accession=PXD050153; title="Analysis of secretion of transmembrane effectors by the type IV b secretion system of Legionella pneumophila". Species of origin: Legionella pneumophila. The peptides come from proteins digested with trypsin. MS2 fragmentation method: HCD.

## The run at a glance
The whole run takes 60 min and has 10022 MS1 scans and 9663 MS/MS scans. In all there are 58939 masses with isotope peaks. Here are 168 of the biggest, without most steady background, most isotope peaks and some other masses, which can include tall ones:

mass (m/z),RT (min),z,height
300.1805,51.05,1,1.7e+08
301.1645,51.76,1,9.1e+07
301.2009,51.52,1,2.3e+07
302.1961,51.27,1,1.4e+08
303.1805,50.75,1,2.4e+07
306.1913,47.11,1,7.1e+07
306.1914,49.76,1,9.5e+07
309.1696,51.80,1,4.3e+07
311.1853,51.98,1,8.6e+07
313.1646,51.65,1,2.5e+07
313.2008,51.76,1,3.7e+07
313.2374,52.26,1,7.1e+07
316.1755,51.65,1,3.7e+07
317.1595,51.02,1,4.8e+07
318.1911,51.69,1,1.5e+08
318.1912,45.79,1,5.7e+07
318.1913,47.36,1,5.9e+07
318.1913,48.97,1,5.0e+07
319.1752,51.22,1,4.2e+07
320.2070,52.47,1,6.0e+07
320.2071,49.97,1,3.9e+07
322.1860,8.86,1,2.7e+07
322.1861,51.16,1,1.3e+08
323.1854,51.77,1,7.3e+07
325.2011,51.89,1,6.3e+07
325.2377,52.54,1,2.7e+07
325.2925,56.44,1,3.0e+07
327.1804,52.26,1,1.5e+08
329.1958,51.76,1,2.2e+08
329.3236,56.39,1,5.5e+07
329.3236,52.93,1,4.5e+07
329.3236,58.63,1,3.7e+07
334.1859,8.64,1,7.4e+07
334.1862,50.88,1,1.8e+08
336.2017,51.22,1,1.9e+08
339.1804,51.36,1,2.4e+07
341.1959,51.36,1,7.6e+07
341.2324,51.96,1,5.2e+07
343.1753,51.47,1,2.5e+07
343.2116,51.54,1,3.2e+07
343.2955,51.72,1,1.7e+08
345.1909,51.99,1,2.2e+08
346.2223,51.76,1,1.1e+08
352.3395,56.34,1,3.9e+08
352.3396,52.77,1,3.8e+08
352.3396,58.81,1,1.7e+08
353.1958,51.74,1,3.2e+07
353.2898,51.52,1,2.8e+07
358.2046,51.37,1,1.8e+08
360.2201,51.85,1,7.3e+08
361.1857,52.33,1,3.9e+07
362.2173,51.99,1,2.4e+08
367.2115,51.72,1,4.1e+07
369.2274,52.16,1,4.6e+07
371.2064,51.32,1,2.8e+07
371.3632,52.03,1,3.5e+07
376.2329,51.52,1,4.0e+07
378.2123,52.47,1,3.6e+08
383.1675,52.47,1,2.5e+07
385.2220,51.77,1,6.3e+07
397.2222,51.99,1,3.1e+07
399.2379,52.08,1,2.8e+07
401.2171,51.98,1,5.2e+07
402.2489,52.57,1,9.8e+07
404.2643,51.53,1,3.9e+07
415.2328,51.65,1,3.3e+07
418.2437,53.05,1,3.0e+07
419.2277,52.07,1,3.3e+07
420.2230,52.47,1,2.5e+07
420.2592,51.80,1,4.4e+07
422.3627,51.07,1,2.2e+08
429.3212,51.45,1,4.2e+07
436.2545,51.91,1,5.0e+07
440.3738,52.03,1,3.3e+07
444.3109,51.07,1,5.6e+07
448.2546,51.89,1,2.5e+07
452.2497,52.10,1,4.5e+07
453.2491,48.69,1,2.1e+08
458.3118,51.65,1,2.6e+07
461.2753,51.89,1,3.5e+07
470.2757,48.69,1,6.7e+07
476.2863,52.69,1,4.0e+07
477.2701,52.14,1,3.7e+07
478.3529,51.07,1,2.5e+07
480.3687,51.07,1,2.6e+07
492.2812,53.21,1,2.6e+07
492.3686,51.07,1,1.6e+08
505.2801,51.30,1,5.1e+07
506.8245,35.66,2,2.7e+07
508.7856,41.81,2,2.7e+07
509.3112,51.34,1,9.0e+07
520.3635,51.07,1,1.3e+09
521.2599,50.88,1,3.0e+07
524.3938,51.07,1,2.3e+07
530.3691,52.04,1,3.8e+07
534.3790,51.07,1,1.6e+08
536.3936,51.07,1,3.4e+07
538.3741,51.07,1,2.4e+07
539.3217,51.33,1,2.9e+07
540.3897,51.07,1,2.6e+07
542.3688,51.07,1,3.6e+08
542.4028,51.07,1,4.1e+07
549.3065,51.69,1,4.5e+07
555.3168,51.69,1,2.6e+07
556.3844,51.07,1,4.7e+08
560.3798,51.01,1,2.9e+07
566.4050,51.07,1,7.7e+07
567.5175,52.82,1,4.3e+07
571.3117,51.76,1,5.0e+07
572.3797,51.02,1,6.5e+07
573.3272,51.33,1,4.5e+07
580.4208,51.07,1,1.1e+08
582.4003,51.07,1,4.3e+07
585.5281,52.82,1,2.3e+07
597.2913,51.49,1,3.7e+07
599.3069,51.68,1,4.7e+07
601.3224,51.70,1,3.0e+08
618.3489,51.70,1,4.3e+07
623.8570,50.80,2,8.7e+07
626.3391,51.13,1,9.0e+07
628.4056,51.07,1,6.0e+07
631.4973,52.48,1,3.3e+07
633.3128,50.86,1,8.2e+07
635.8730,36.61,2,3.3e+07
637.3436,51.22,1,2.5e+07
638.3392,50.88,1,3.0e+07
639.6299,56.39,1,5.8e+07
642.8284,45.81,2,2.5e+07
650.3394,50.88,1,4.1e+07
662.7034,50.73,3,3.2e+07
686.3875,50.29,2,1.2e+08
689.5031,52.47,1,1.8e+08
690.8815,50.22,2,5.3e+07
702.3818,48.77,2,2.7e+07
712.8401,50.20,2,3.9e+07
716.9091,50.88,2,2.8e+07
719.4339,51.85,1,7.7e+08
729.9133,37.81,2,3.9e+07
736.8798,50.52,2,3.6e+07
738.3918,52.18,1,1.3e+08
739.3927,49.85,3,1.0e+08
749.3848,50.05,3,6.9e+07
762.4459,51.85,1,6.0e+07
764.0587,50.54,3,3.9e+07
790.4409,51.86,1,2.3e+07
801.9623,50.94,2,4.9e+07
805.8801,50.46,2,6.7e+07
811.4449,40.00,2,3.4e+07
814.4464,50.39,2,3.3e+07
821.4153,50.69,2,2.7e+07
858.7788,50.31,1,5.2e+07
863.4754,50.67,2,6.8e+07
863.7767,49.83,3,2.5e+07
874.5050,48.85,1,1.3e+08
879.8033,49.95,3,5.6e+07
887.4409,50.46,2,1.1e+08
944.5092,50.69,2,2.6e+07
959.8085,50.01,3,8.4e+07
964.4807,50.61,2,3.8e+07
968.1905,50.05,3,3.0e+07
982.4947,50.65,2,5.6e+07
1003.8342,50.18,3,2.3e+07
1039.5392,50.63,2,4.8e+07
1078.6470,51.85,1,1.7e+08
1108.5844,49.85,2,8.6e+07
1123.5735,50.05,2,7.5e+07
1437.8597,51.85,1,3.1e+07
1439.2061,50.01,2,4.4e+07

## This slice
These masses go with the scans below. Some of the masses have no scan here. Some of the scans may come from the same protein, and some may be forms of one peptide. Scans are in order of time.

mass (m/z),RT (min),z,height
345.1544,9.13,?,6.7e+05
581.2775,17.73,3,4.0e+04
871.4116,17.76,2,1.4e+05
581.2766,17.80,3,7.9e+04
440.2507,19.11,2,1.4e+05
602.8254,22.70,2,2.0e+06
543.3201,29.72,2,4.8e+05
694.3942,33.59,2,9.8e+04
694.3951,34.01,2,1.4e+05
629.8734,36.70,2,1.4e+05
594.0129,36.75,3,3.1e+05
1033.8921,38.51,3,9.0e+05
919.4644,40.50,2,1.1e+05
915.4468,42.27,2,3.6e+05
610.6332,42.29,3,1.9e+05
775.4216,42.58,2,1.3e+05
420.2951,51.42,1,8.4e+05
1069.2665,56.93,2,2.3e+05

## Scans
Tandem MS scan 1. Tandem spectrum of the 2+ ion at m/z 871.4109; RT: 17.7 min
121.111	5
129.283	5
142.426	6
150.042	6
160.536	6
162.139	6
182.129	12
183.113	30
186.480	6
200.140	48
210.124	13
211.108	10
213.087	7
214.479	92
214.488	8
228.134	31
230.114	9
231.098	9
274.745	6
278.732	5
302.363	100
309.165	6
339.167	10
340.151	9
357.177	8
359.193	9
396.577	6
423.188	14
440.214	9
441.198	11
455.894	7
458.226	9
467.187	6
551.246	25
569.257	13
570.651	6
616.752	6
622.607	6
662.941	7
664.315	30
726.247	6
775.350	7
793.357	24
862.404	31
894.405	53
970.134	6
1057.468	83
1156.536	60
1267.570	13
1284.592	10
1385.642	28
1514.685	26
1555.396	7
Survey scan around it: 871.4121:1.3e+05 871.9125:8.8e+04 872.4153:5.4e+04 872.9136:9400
Proposed sequence: QVETQVYTEGTEETK
Reliability: 99%
Protein: IcmE protein (icmE, O53087)
Peak annotations: 200.140 is a2 | 210.124 is b2-H2O | 211.108 is b2-NH3 | 213.087 is int(ET-H2O) | 228.134 is b2 | 230.114 is int(TQ) | 231.098 is int(ET) | 339.167 is b3-H2O | 340.151 is b3-NH3 | 357.177 is b3 | 359.193 is y3-H2O | 440.214 is b4-H2O | 441.198 is b4-NH3 | 458.226 is b4 | 569.257 is b5-NH3 | 664.315 is y6 | 775.350 is y7-H2O | 793.357 is y7 | 862.404 is precursor-H2O++ | 894.405 is y8 | 1057.468 is y9 | 1156.536 is y10 | 1267.570 is y11-NH3 | 1284.592 is y11 | 1385.642 is y12 | 1514.685 is y13

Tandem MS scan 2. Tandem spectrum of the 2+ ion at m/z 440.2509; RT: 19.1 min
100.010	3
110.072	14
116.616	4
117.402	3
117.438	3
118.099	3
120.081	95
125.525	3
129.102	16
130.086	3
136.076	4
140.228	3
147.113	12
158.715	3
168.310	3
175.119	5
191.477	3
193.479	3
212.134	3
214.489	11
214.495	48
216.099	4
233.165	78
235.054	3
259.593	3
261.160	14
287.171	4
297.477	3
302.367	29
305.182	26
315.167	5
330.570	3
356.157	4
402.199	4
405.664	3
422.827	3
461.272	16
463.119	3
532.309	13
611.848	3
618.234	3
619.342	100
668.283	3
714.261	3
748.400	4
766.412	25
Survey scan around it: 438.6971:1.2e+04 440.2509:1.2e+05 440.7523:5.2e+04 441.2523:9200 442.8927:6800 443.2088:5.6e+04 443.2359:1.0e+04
Proposed sequence: LFSAGVSAK
Reliability: 99%
Protein: IcmE protein (icmE, O53087)
Peak annotations: 120.081 is immonium F | 129.102 is y1-H2O | 130.086 is y1-NH3 | 147.113 is y1 | 216.099 is int(SAG) | 233.165 is a2 | 261.160 is b2 | 287.171 is y3-H2O | 305.182 is y3 | 315.167 is int(SAGV) | 461.272 is y5 | 532.309 is y6 | 619.342 is y7 | 748.400 is y8-H2O | 766.412 is y8

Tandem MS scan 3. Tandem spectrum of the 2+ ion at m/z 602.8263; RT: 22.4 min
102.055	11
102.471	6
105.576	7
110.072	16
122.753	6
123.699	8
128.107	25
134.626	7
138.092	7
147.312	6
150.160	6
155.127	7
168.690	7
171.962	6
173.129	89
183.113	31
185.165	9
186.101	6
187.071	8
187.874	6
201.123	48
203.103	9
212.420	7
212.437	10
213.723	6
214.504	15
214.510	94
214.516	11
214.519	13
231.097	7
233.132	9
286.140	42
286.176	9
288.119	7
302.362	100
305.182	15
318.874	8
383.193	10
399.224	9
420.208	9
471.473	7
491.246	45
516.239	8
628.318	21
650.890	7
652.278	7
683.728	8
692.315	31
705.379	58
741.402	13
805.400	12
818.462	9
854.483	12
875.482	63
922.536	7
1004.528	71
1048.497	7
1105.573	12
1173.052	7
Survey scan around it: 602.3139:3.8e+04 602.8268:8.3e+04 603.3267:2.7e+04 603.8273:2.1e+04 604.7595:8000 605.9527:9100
Proposed sequence: VTEGLTLADSAK
Reliability: 99%
Protein: Prepilin-type N-terminal cleavage/methylation domain-containing protein (C3928_09655, A0A2S6EYS0)
Peak annotations: 102.055 is immonium E | 173.129 is a2 | 183.113 is b2-H2O | 187.071 is int(EG) | 201.123 is b2 | 203.103 is int(TE-CO) | 231.097 is int(TE) | 286.176 is int(TLA) | 288.119 is int(TEG) | 305.182 is y3 | 420.208 is y4 | 491.246 is y5 | 705.379 is y7 | 818.462 is y8 | 875.482 is y9 | 1004.528 is y10 | 1105.573 is y11

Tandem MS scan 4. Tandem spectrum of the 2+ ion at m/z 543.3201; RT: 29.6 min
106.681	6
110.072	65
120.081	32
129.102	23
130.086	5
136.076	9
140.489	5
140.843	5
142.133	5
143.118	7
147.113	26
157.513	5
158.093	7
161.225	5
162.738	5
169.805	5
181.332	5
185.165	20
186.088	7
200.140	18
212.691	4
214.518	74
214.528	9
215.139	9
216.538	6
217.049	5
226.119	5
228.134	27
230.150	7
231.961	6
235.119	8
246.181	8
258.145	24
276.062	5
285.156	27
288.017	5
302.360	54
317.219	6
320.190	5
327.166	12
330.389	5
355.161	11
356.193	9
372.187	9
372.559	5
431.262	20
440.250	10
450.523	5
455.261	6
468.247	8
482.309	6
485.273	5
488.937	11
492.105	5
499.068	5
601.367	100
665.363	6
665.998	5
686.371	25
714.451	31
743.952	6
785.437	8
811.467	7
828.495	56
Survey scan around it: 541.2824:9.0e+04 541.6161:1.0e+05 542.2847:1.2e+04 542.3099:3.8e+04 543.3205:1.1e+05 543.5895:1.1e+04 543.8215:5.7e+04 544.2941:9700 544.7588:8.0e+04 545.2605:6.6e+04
Proposed sequence: SGINLGINAVK
Reliability: 99%
Protein: Porin family protein (JBJ86_13455, A0AAN5T1Q9)
Peak annotations: 129.102 is y1-H2O | 130.086 is y1-NH3 | 147.113 is y1 | 230.150 is a3 | 246.181 is y2 | 258.145 is b3 | 285.156 is int(GIN) | 317.219 is y3 | 355.161 is b4-NH3 | 356.193 is int(GINA) | 372.187 is b4 | 431.262 is y4 | 468.247 is b5-NH3 | 485.273 is b5 | 601.367 is y6 | 714.451 is y7 | 811.467 is y8-NH3 | 828.495 is y8

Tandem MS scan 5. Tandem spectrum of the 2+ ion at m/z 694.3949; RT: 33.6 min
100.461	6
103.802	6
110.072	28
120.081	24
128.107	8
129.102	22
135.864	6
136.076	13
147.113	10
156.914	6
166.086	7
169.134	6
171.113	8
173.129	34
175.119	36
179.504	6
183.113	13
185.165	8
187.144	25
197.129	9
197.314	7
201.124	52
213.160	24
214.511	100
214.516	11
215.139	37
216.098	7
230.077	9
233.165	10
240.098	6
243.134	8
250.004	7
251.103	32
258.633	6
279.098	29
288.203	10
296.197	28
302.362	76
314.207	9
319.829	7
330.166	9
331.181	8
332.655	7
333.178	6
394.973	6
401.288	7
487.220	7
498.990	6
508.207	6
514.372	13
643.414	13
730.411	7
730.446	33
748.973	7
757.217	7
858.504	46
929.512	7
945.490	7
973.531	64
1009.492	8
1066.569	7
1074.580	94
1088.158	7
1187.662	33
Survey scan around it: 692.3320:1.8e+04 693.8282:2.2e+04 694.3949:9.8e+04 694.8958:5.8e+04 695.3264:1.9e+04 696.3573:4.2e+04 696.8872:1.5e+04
Proposed sequence: VTLTDQSELIIR
Reliability: 99%
Protein: Class I SAM-dependent methyltransferase (JBJ86_11910, A0AAN5PI54)
Peak annotations: 173.129 is a2 | 175.119 is y1 | 183.113 is b2-H2O | 187.144 is int(TL-CO) | 197.129 is int(TL-H2O) | 201.124 is b2 | 215.139 is int(TL) | 216.098 is int(QS) | 243.134 is int(EL) | 288.203 is y2 | 296.197 is b3-H2O | 314.207 is b3 | 330.166 is int(LTD) | 401.288 is y3 | 514.372 is y4 | 643.414 is y5 | 730.446 is y6 | 858.504 is y7 | 973.531 is y8 | 1074.580 is y9 | 1187.662 is y10

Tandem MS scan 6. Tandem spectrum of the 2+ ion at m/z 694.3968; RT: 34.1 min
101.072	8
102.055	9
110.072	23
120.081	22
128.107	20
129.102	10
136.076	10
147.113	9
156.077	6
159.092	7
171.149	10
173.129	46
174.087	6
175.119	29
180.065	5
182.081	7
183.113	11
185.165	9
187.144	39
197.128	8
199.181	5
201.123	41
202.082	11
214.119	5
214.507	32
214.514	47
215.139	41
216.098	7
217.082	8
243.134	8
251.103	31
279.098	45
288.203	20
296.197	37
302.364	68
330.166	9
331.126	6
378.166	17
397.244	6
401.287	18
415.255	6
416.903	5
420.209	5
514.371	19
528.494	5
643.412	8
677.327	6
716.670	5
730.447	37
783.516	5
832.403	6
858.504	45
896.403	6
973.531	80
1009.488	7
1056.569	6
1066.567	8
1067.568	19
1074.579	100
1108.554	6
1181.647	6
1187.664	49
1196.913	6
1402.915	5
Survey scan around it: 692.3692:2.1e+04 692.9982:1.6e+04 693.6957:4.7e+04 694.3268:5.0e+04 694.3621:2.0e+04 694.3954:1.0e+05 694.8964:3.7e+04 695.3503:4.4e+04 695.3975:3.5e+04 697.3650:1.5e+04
The same precursor as scan 5. Shared peaks include that scan's y3, y4, y5, y6, y7, y8, y9 and y10.
Proposed sequence: VTLTDQSELIIR
Reliability: 99%
Protein: Class I SAM-dependent methyltransferase (JBJ86_11910, A0AAN5PI54)
Peak annotations: 101.072 is immonium Q | 102.055 is immonium E | 173.129 is a2 | 175.119 is y1 | 183.113 is b2-H2O | 187.144 is int(TL-CO) | 197.128 is int(TL-H2O) | 201.123 is b2 | 215.139 is int(TL) | 216.098 is int(QS) | 217.082 is int(TD) | 243.134 is int(EL) | 288.203 is y2 | 296.197 is b3-H2O | 330.166 is int(LTD) | 331.126 is int(DQS) | 397.244 is b4-H2O | 401.287 is y3 | 415.255 is b4 | 514.371 is y4 | 643.412 is y5 | 730.447 is y6 | 858.504 is y7 | 973.531 is y8 | 1056.569 is y9-H2O | 1074.579 is y9 | 1187.664 is y10

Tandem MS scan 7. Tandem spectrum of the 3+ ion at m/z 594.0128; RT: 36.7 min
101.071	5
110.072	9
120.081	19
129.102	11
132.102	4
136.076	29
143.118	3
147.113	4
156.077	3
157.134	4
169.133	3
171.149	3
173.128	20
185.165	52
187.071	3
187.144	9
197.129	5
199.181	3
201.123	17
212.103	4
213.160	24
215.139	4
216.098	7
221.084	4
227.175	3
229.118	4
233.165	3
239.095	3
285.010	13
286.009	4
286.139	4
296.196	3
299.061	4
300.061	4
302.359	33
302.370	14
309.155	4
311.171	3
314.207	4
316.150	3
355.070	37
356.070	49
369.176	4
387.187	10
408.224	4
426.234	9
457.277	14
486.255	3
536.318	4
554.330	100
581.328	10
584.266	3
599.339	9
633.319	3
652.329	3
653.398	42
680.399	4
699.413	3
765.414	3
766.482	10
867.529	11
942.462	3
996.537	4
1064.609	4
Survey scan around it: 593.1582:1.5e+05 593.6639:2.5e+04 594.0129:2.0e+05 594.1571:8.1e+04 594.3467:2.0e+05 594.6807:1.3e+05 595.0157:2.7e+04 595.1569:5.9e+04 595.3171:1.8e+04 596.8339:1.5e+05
Proposed sequence: LVTVDAVSQTIVPPNVK
Reliability: 99%
Protein: Thioesterase domain-containing protein (O6C86_03805, A0AAN2UY02)
Peak annotations: 101.071 is immonium Q | 129.102 is y1-H2O | 147.113 is y1 | 169.133 is int(VP-CO) | 173.128 is int(VT-CO) | 185.165 is a2 | 187.071 is int(DA) | 187.144 is int(TI-CO) | 197.129 is int(VP) | 201.123 is int(VT) | 212.103 is int(PN) | 213.160 is b2 | 215.139 is int(TI) | 216.098 is int(SQ) | 286.139 is int(VDA) | 296.196 is b3-H2O | 309.155 is int(PPN) | 311.171 is int(PNV) | 314.207 is b3 | 316.150 is int(TVD) | 387.187 is int(TVDA) | 408.224 is int(VPPN) | 457.277 is y4 | 554.330 is y5 | 581.328 is b6-H2O | 599.339 is b6 | 653.398 is y6 | 680.399 is b7-H2O | 766.482 is y7 | 867.529 is y8 | 996.537 is b10-H2O | 1064.609 is y10-H2O

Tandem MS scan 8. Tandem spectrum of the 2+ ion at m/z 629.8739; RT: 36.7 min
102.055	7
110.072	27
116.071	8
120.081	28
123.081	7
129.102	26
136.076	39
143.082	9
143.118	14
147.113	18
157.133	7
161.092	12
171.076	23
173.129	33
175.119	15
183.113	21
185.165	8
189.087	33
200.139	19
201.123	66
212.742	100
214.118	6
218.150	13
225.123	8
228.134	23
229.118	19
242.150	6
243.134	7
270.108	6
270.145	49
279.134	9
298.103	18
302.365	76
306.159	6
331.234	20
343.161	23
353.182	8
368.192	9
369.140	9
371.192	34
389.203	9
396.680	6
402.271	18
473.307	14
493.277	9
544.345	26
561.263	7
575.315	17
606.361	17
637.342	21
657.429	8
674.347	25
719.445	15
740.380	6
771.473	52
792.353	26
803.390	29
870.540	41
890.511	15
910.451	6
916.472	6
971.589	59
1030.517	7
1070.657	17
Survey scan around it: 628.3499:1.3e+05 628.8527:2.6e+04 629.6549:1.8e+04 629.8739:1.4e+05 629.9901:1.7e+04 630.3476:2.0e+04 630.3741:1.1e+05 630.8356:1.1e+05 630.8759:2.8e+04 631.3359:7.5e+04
Proposed sequence: STVTVNLAAALAK
Reliability: 99%
Protein: Iron-sulfur cluster carrier protein (apbC, A0A2S6F6H7)
Peak annotations: 129.102 is y1-H2O | 147.113 is y1 | 161.092 is a2 | 171.076 is b2-H2O | 189.087 is b2 | 200.139 is y2-H2O | 201.123 is y2-NH3 | 214.118 is int(AAA) | 218.150 is y2 | 270.145 is b3-H2O | 331.234 is y3 | 371.192 is b4-H2O | 389.203 is b4 | 402.271 is y4 | 473.307 is y5 | 544.345 is y6 | 657.429 is y7 | 771.473 is y8 | 870.540 is y9 | 971.589 is y10 | 1070.657 is y11

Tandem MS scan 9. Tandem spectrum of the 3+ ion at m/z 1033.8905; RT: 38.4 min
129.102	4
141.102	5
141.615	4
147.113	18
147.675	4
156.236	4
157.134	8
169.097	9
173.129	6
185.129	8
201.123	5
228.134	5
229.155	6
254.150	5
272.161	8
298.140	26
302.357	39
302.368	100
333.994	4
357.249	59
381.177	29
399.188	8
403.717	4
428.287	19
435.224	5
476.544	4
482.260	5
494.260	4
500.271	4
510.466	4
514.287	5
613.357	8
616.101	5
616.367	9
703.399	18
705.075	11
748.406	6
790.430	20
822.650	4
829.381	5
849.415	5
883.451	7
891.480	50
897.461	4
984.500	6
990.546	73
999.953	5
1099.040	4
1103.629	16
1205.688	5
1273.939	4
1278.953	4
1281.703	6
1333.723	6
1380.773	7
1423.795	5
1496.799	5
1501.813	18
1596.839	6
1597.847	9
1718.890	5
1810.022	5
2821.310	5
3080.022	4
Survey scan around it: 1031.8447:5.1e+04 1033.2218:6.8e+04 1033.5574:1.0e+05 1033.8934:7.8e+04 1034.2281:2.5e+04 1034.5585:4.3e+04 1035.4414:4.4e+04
Proposed sequence: AISIEVGSKPVEAVDTPAETIVTSSSTAPLK via the M+2 peak
Reliability: 99%
Protein: Chromosomal replication initiator protein DnaA (dnaA, Q5ZZK8)
Peak annotations: 129.102 is y1-H2O | 141.102 is int(PA-CO) | 147.113 is y1 | 157.134 is a2 | 169.097 is int(PA) | 173.129 is int(IS-CO) | 185.129 is b2 | 201.123 is int(IS) | 254.150 is b3-H2O | 272.161 is b3 | 298.140 is int(PAE) | 357.249 is y3 | 399.188 is int(TPAE) | 428.287 is y4 | 514.287 is b5 | 613.357 is b6 | 616.367 is y6 | 703.399 is y7 | 748.406 is b15++ | 790.430 is y8 | 891.480 is y9 | 990.546 is y10 | 1103.629 is y11 | 1281.703 is b13 | 1333.723 is y13 | 1380.773 is b14 | 1501.813 is y15 | 1596.839 is b16 | 1597.847 is b16 13C

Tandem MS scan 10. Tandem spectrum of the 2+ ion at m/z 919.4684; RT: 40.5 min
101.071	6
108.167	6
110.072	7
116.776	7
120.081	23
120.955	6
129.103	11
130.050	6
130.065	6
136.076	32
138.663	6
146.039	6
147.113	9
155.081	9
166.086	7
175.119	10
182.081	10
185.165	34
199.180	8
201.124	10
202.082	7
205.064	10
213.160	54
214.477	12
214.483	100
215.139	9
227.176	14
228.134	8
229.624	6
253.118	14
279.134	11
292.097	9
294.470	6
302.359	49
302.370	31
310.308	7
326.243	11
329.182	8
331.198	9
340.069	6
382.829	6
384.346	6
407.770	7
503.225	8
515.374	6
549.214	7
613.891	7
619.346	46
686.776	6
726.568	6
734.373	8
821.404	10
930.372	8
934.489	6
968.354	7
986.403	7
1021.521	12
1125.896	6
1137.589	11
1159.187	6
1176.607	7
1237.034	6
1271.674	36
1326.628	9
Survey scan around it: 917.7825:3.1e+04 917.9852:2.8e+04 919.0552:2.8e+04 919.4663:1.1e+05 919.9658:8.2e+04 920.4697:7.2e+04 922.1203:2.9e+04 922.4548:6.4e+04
Proposed sequence: LVIADSM[Oxidation]ASISDPLFDK
Reliability: 99%
Protein: Probable alginate O-acetylase (lpg0789, Q5ZXE2)
Peak annotations: 120.081 is immonium F | 129.103 is y1-H2O | 147.113 is y1 | 185.165 is a2 | 213.160 is b2 | 326.243 is b3 | 619.346 is y5 | 734.373 is y6 | 821.404 is y7 | 934.489 is y8 | 1021.521 is y9 | 1326.628 is y12

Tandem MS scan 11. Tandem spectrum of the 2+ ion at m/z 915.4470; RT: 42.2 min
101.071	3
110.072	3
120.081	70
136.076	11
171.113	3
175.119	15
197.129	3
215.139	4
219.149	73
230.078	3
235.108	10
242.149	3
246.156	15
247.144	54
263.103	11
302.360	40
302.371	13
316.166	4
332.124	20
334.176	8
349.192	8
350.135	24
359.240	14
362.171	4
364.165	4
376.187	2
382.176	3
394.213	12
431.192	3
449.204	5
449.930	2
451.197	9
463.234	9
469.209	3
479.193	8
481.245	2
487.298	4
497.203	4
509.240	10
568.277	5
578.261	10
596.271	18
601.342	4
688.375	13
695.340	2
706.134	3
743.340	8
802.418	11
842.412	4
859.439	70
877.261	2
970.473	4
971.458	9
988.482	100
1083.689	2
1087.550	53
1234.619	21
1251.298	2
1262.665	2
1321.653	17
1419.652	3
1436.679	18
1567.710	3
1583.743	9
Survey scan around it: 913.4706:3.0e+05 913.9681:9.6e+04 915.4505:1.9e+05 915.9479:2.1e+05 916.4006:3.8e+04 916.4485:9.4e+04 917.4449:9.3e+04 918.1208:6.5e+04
Proposed sequence: FVFDSFVEGNSNQLAR
Reliability: 99%
Protein: Chromosomal replication initiator protein DnaA (dnaA, Q5ZZK8)
Peak annotations: 101.071 is immonium Q | 120.081 is immonium F | 175.119 is y1 | 219.149 is a2 | 235.108 is int(SF) | 242.149 is int(QL) | 246.156 is y2 | 247.144 is b2 | 263.103 is int(FD) | 316.166 is int(SFV-H2O) | 332.124 is int(FDS-H2O) | 334.176 is int(SFV) | 350.135 is int(FDS) | 359.240 is y3 | 362.171 is int(VFD) | 376.187 is int(FVE) | 394.213 is b3 | 449.204 is int(VFDS) | 481.245 is a4 | 487.298 is y4 | 497.203 is int(FDSF) | 509.240 is b4 | 568.277 is a5 | 578.261 is b5-H2O | 596.271 is b5 | 601.342 is y5 | 688.375 is y6 | 743.340 is b6 | 802.418 is y7 | 842.412 is b7 | 859.439 is y8 | 970.473 is y9-H2O | 971.458 is b8 | 988.482 is y9 | 1087.550 is y10 | 1234.619 is y11 | 1321.653 is y12 | 1419.652 is y13-NH3 | 1436.679 is y13 | 1567.710 is b14-NH3 | 1583.743 is y14

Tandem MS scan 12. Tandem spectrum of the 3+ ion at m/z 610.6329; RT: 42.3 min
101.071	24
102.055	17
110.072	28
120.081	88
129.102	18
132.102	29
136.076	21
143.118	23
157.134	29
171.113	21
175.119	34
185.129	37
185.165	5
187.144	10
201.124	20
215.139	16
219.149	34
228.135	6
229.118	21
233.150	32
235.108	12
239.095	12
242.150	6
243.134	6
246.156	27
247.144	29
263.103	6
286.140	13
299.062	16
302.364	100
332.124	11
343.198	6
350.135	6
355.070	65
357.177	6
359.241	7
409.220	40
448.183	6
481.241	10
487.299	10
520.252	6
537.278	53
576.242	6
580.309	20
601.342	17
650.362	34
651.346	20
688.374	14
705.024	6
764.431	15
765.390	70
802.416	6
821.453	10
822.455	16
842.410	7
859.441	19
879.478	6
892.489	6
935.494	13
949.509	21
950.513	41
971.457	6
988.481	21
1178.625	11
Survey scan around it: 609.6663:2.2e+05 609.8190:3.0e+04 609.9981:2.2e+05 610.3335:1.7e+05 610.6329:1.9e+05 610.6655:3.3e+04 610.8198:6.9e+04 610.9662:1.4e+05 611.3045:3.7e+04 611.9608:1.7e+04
Same neutral mass as scan 11, at another charge and at about the same time. Shared peaks include that scan's y2, y3, y4, y5, y6, y7, y8 and y9.
Proposed sequence: FVFDSFVEGNSNQLAR
Reliability: 99%
Protein: Chromosomal replication initiator protein DnaA (dnaA, Q5ZZK8)
Peak annotations: 101.071 is immonium Q | 102.055 is immonium E | 120.081 is immonium F | 175.119 is y1 | 219.149 is a2 | 246.156 is y2 | 247.144 is b2 | 286.140 is int(VEG) | 332.124 is int(FDS-H2O) | 350.135 is int(FDS) | 359.241 is y3 | 487.299 is y4 | 601.342 is y5 | 688.374 is y6 | 802.416 is y7 | 842.410 is b7 | 859.441 is y8 | 971.457 is b8 | 988.481 is y9
Another precursor seems to contribute: LTEHVALGAGLDLQYAR, charge 3, m/z 609.67; its peaks: 215.139 is b2 | 409.220 is y3 | 481.241 is b4 | 537.278 is y4 | 580.309 is b5 | 650.362 is y5 | 651.346 is b6 | 764.431 is b7 | 765.390 is y6 | 821.453 is b8 | 892.489 is b9 | 935.494 is y8 | 949.509 is b10

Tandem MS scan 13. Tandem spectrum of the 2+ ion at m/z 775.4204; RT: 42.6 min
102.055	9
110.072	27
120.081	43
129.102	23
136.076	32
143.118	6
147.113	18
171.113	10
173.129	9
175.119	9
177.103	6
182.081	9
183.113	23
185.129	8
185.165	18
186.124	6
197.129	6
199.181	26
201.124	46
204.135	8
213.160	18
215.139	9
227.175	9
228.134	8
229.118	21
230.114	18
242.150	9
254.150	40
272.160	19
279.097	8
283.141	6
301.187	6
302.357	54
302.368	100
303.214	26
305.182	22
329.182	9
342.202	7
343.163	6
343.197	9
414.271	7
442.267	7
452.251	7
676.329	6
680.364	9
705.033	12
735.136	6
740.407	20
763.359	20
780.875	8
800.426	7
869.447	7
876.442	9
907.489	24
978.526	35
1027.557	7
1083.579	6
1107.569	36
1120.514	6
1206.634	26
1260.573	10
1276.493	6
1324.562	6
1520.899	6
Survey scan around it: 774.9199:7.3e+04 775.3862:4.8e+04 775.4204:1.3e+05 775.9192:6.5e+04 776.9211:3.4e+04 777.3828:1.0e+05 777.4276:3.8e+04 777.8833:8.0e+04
Proposed sequence: ISAAVEANIDLFTGK via the M+1 peak
Reliability: 99%
Protein: Porin family protein (JBJ86_13455, A0AAN5T1Q9)
Peak annotations: 102.055 is immonium E | 120.081 is immonium F | 129.102 is y1-H2O | 147.113 is y1 | 173.129 is a2 | 183.113 is b2-H2O | 186.124 is y2-H2O | 201.124 is b2 | 204.135 is y2 | 230.114 is int(SAA) | 242.150 is int(AAV) | 254.150 is b3-H2O | 272.160 is b3 | 305.182 is y3 | 329.182 is int(SAAV) | 342.202 is int(IDL) | 343.163 is int(NID) | 343.197 is b4 | 414.271 is a5 | 442.267 is b5 | 452.251 is y4 | 680.364 is y6 | 907.489 is y8 | 978.526 is y9 | 1107.569 is y10 | 1206.634 is y11

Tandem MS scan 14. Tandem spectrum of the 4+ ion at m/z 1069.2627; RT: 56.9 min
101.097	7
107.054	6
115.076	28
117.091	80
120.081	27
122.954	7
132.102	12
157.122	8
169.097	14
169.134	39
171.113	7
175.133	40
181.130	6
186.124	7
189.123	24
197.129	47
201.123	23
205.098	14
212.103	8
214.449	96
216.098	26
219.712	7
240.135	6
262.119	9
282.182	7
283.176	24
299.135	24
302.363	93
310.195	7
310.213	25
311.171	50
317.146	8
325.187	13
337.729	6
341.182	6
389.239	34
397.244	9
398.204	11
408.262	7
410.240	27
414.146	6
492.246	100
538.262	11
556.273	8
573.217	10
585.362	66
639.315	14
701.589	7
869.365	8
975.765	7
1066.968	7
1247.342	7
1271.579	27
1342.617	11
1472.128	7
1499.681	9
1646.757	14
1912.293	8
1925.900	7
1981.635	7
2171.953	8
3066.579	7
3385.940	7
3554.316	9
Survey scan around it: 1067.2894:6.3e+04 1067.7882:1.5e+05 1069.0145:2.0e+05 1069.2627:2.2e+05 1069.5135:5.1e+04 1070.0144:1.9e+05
Proposed sequence: no peptide assigned

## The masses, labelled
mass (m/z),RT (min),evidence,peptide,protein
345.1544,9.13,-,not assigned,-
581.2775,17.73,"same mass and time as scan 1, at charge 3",QVETQVYTEGTEETK,icmE
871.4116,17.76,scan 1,QVETQVYTEGTEETK,icmE
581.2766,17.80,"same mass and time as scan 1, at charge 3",QVETQVYTEGTEETK,icmE
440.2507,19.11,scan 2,LFSAGVSAK,icmE
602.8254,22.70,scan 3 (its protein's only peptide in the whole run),VTEGLTLADSAK,Prepilin-type N-terminal cleavage/methylation domain-containing protein (A0A2S6EYS0) (rests on one peptide)
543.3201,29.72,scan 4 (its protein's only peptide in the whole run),SGINLGINAVK,Porin family protein (A0AAN5T1Q9) (rests on one peptide)
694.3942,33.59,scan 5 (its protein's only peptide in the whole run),VTLTDQSELIIR,Class I SAM-dependent methyltransferase (A0AAN5PI54) (rests on one peptide)
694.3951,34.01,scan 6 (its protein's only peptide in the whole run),VTLTDQSELIIR,Class I SAM-dependent methyltransferase (A0AAN5PI54) (rests on one peptide)
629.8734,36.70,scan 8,STVTVNLAAALAK,apbC
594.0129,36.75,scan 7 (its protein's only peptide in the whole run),LVTVDAVSQTIVPPNVK,Thioesterase domain-containing protein (A0AAN2UY02) (rests on one peptide)
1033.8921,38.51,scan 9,AISIEVGSKPVEAVDTPAETIVTSSSTAPLK via the M+2 peak,dnaA
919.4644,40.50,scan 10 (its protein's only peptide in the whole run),LVIADSM[Oxidation]ASISDPLFDK,Probable alginate O-acetylase (Q5ZXE2) (rests on one peptide)
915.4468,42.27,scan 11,FVFDSFVEGNSNQLAR,dnaA
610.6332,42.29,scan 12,FVFDSFVEGNSNQLAR,dnaA
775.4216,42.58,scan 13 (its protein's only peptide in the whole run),ISAAVEANIDLFTGK via the M+1 peak,Porin family protein (A0AAN5T1Q9) (rests on one peptide)
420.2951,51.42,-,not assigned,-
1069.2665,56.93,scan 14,not assigned,-

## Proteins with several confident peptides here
- Scans 1 and 2: 2 peptides of IcmE protein (icmE, O53087). These scans cover residues 453-461 and 814-828 of its 1048 residues.
- Scans 4 and 13: 2 peptides of Porin family protein (JBJ86_13455, A0AAN5T1Q9). These scans cover residues 24-34 and 76-90 of its 233 residues.
- Scans 9, 11 and 12: 2 peptides of Chromosomal replication initiator protein DnaA (dnaA, Q5ZZK8). These scans cover residues 73-103 and 121-136 of its 452 residues.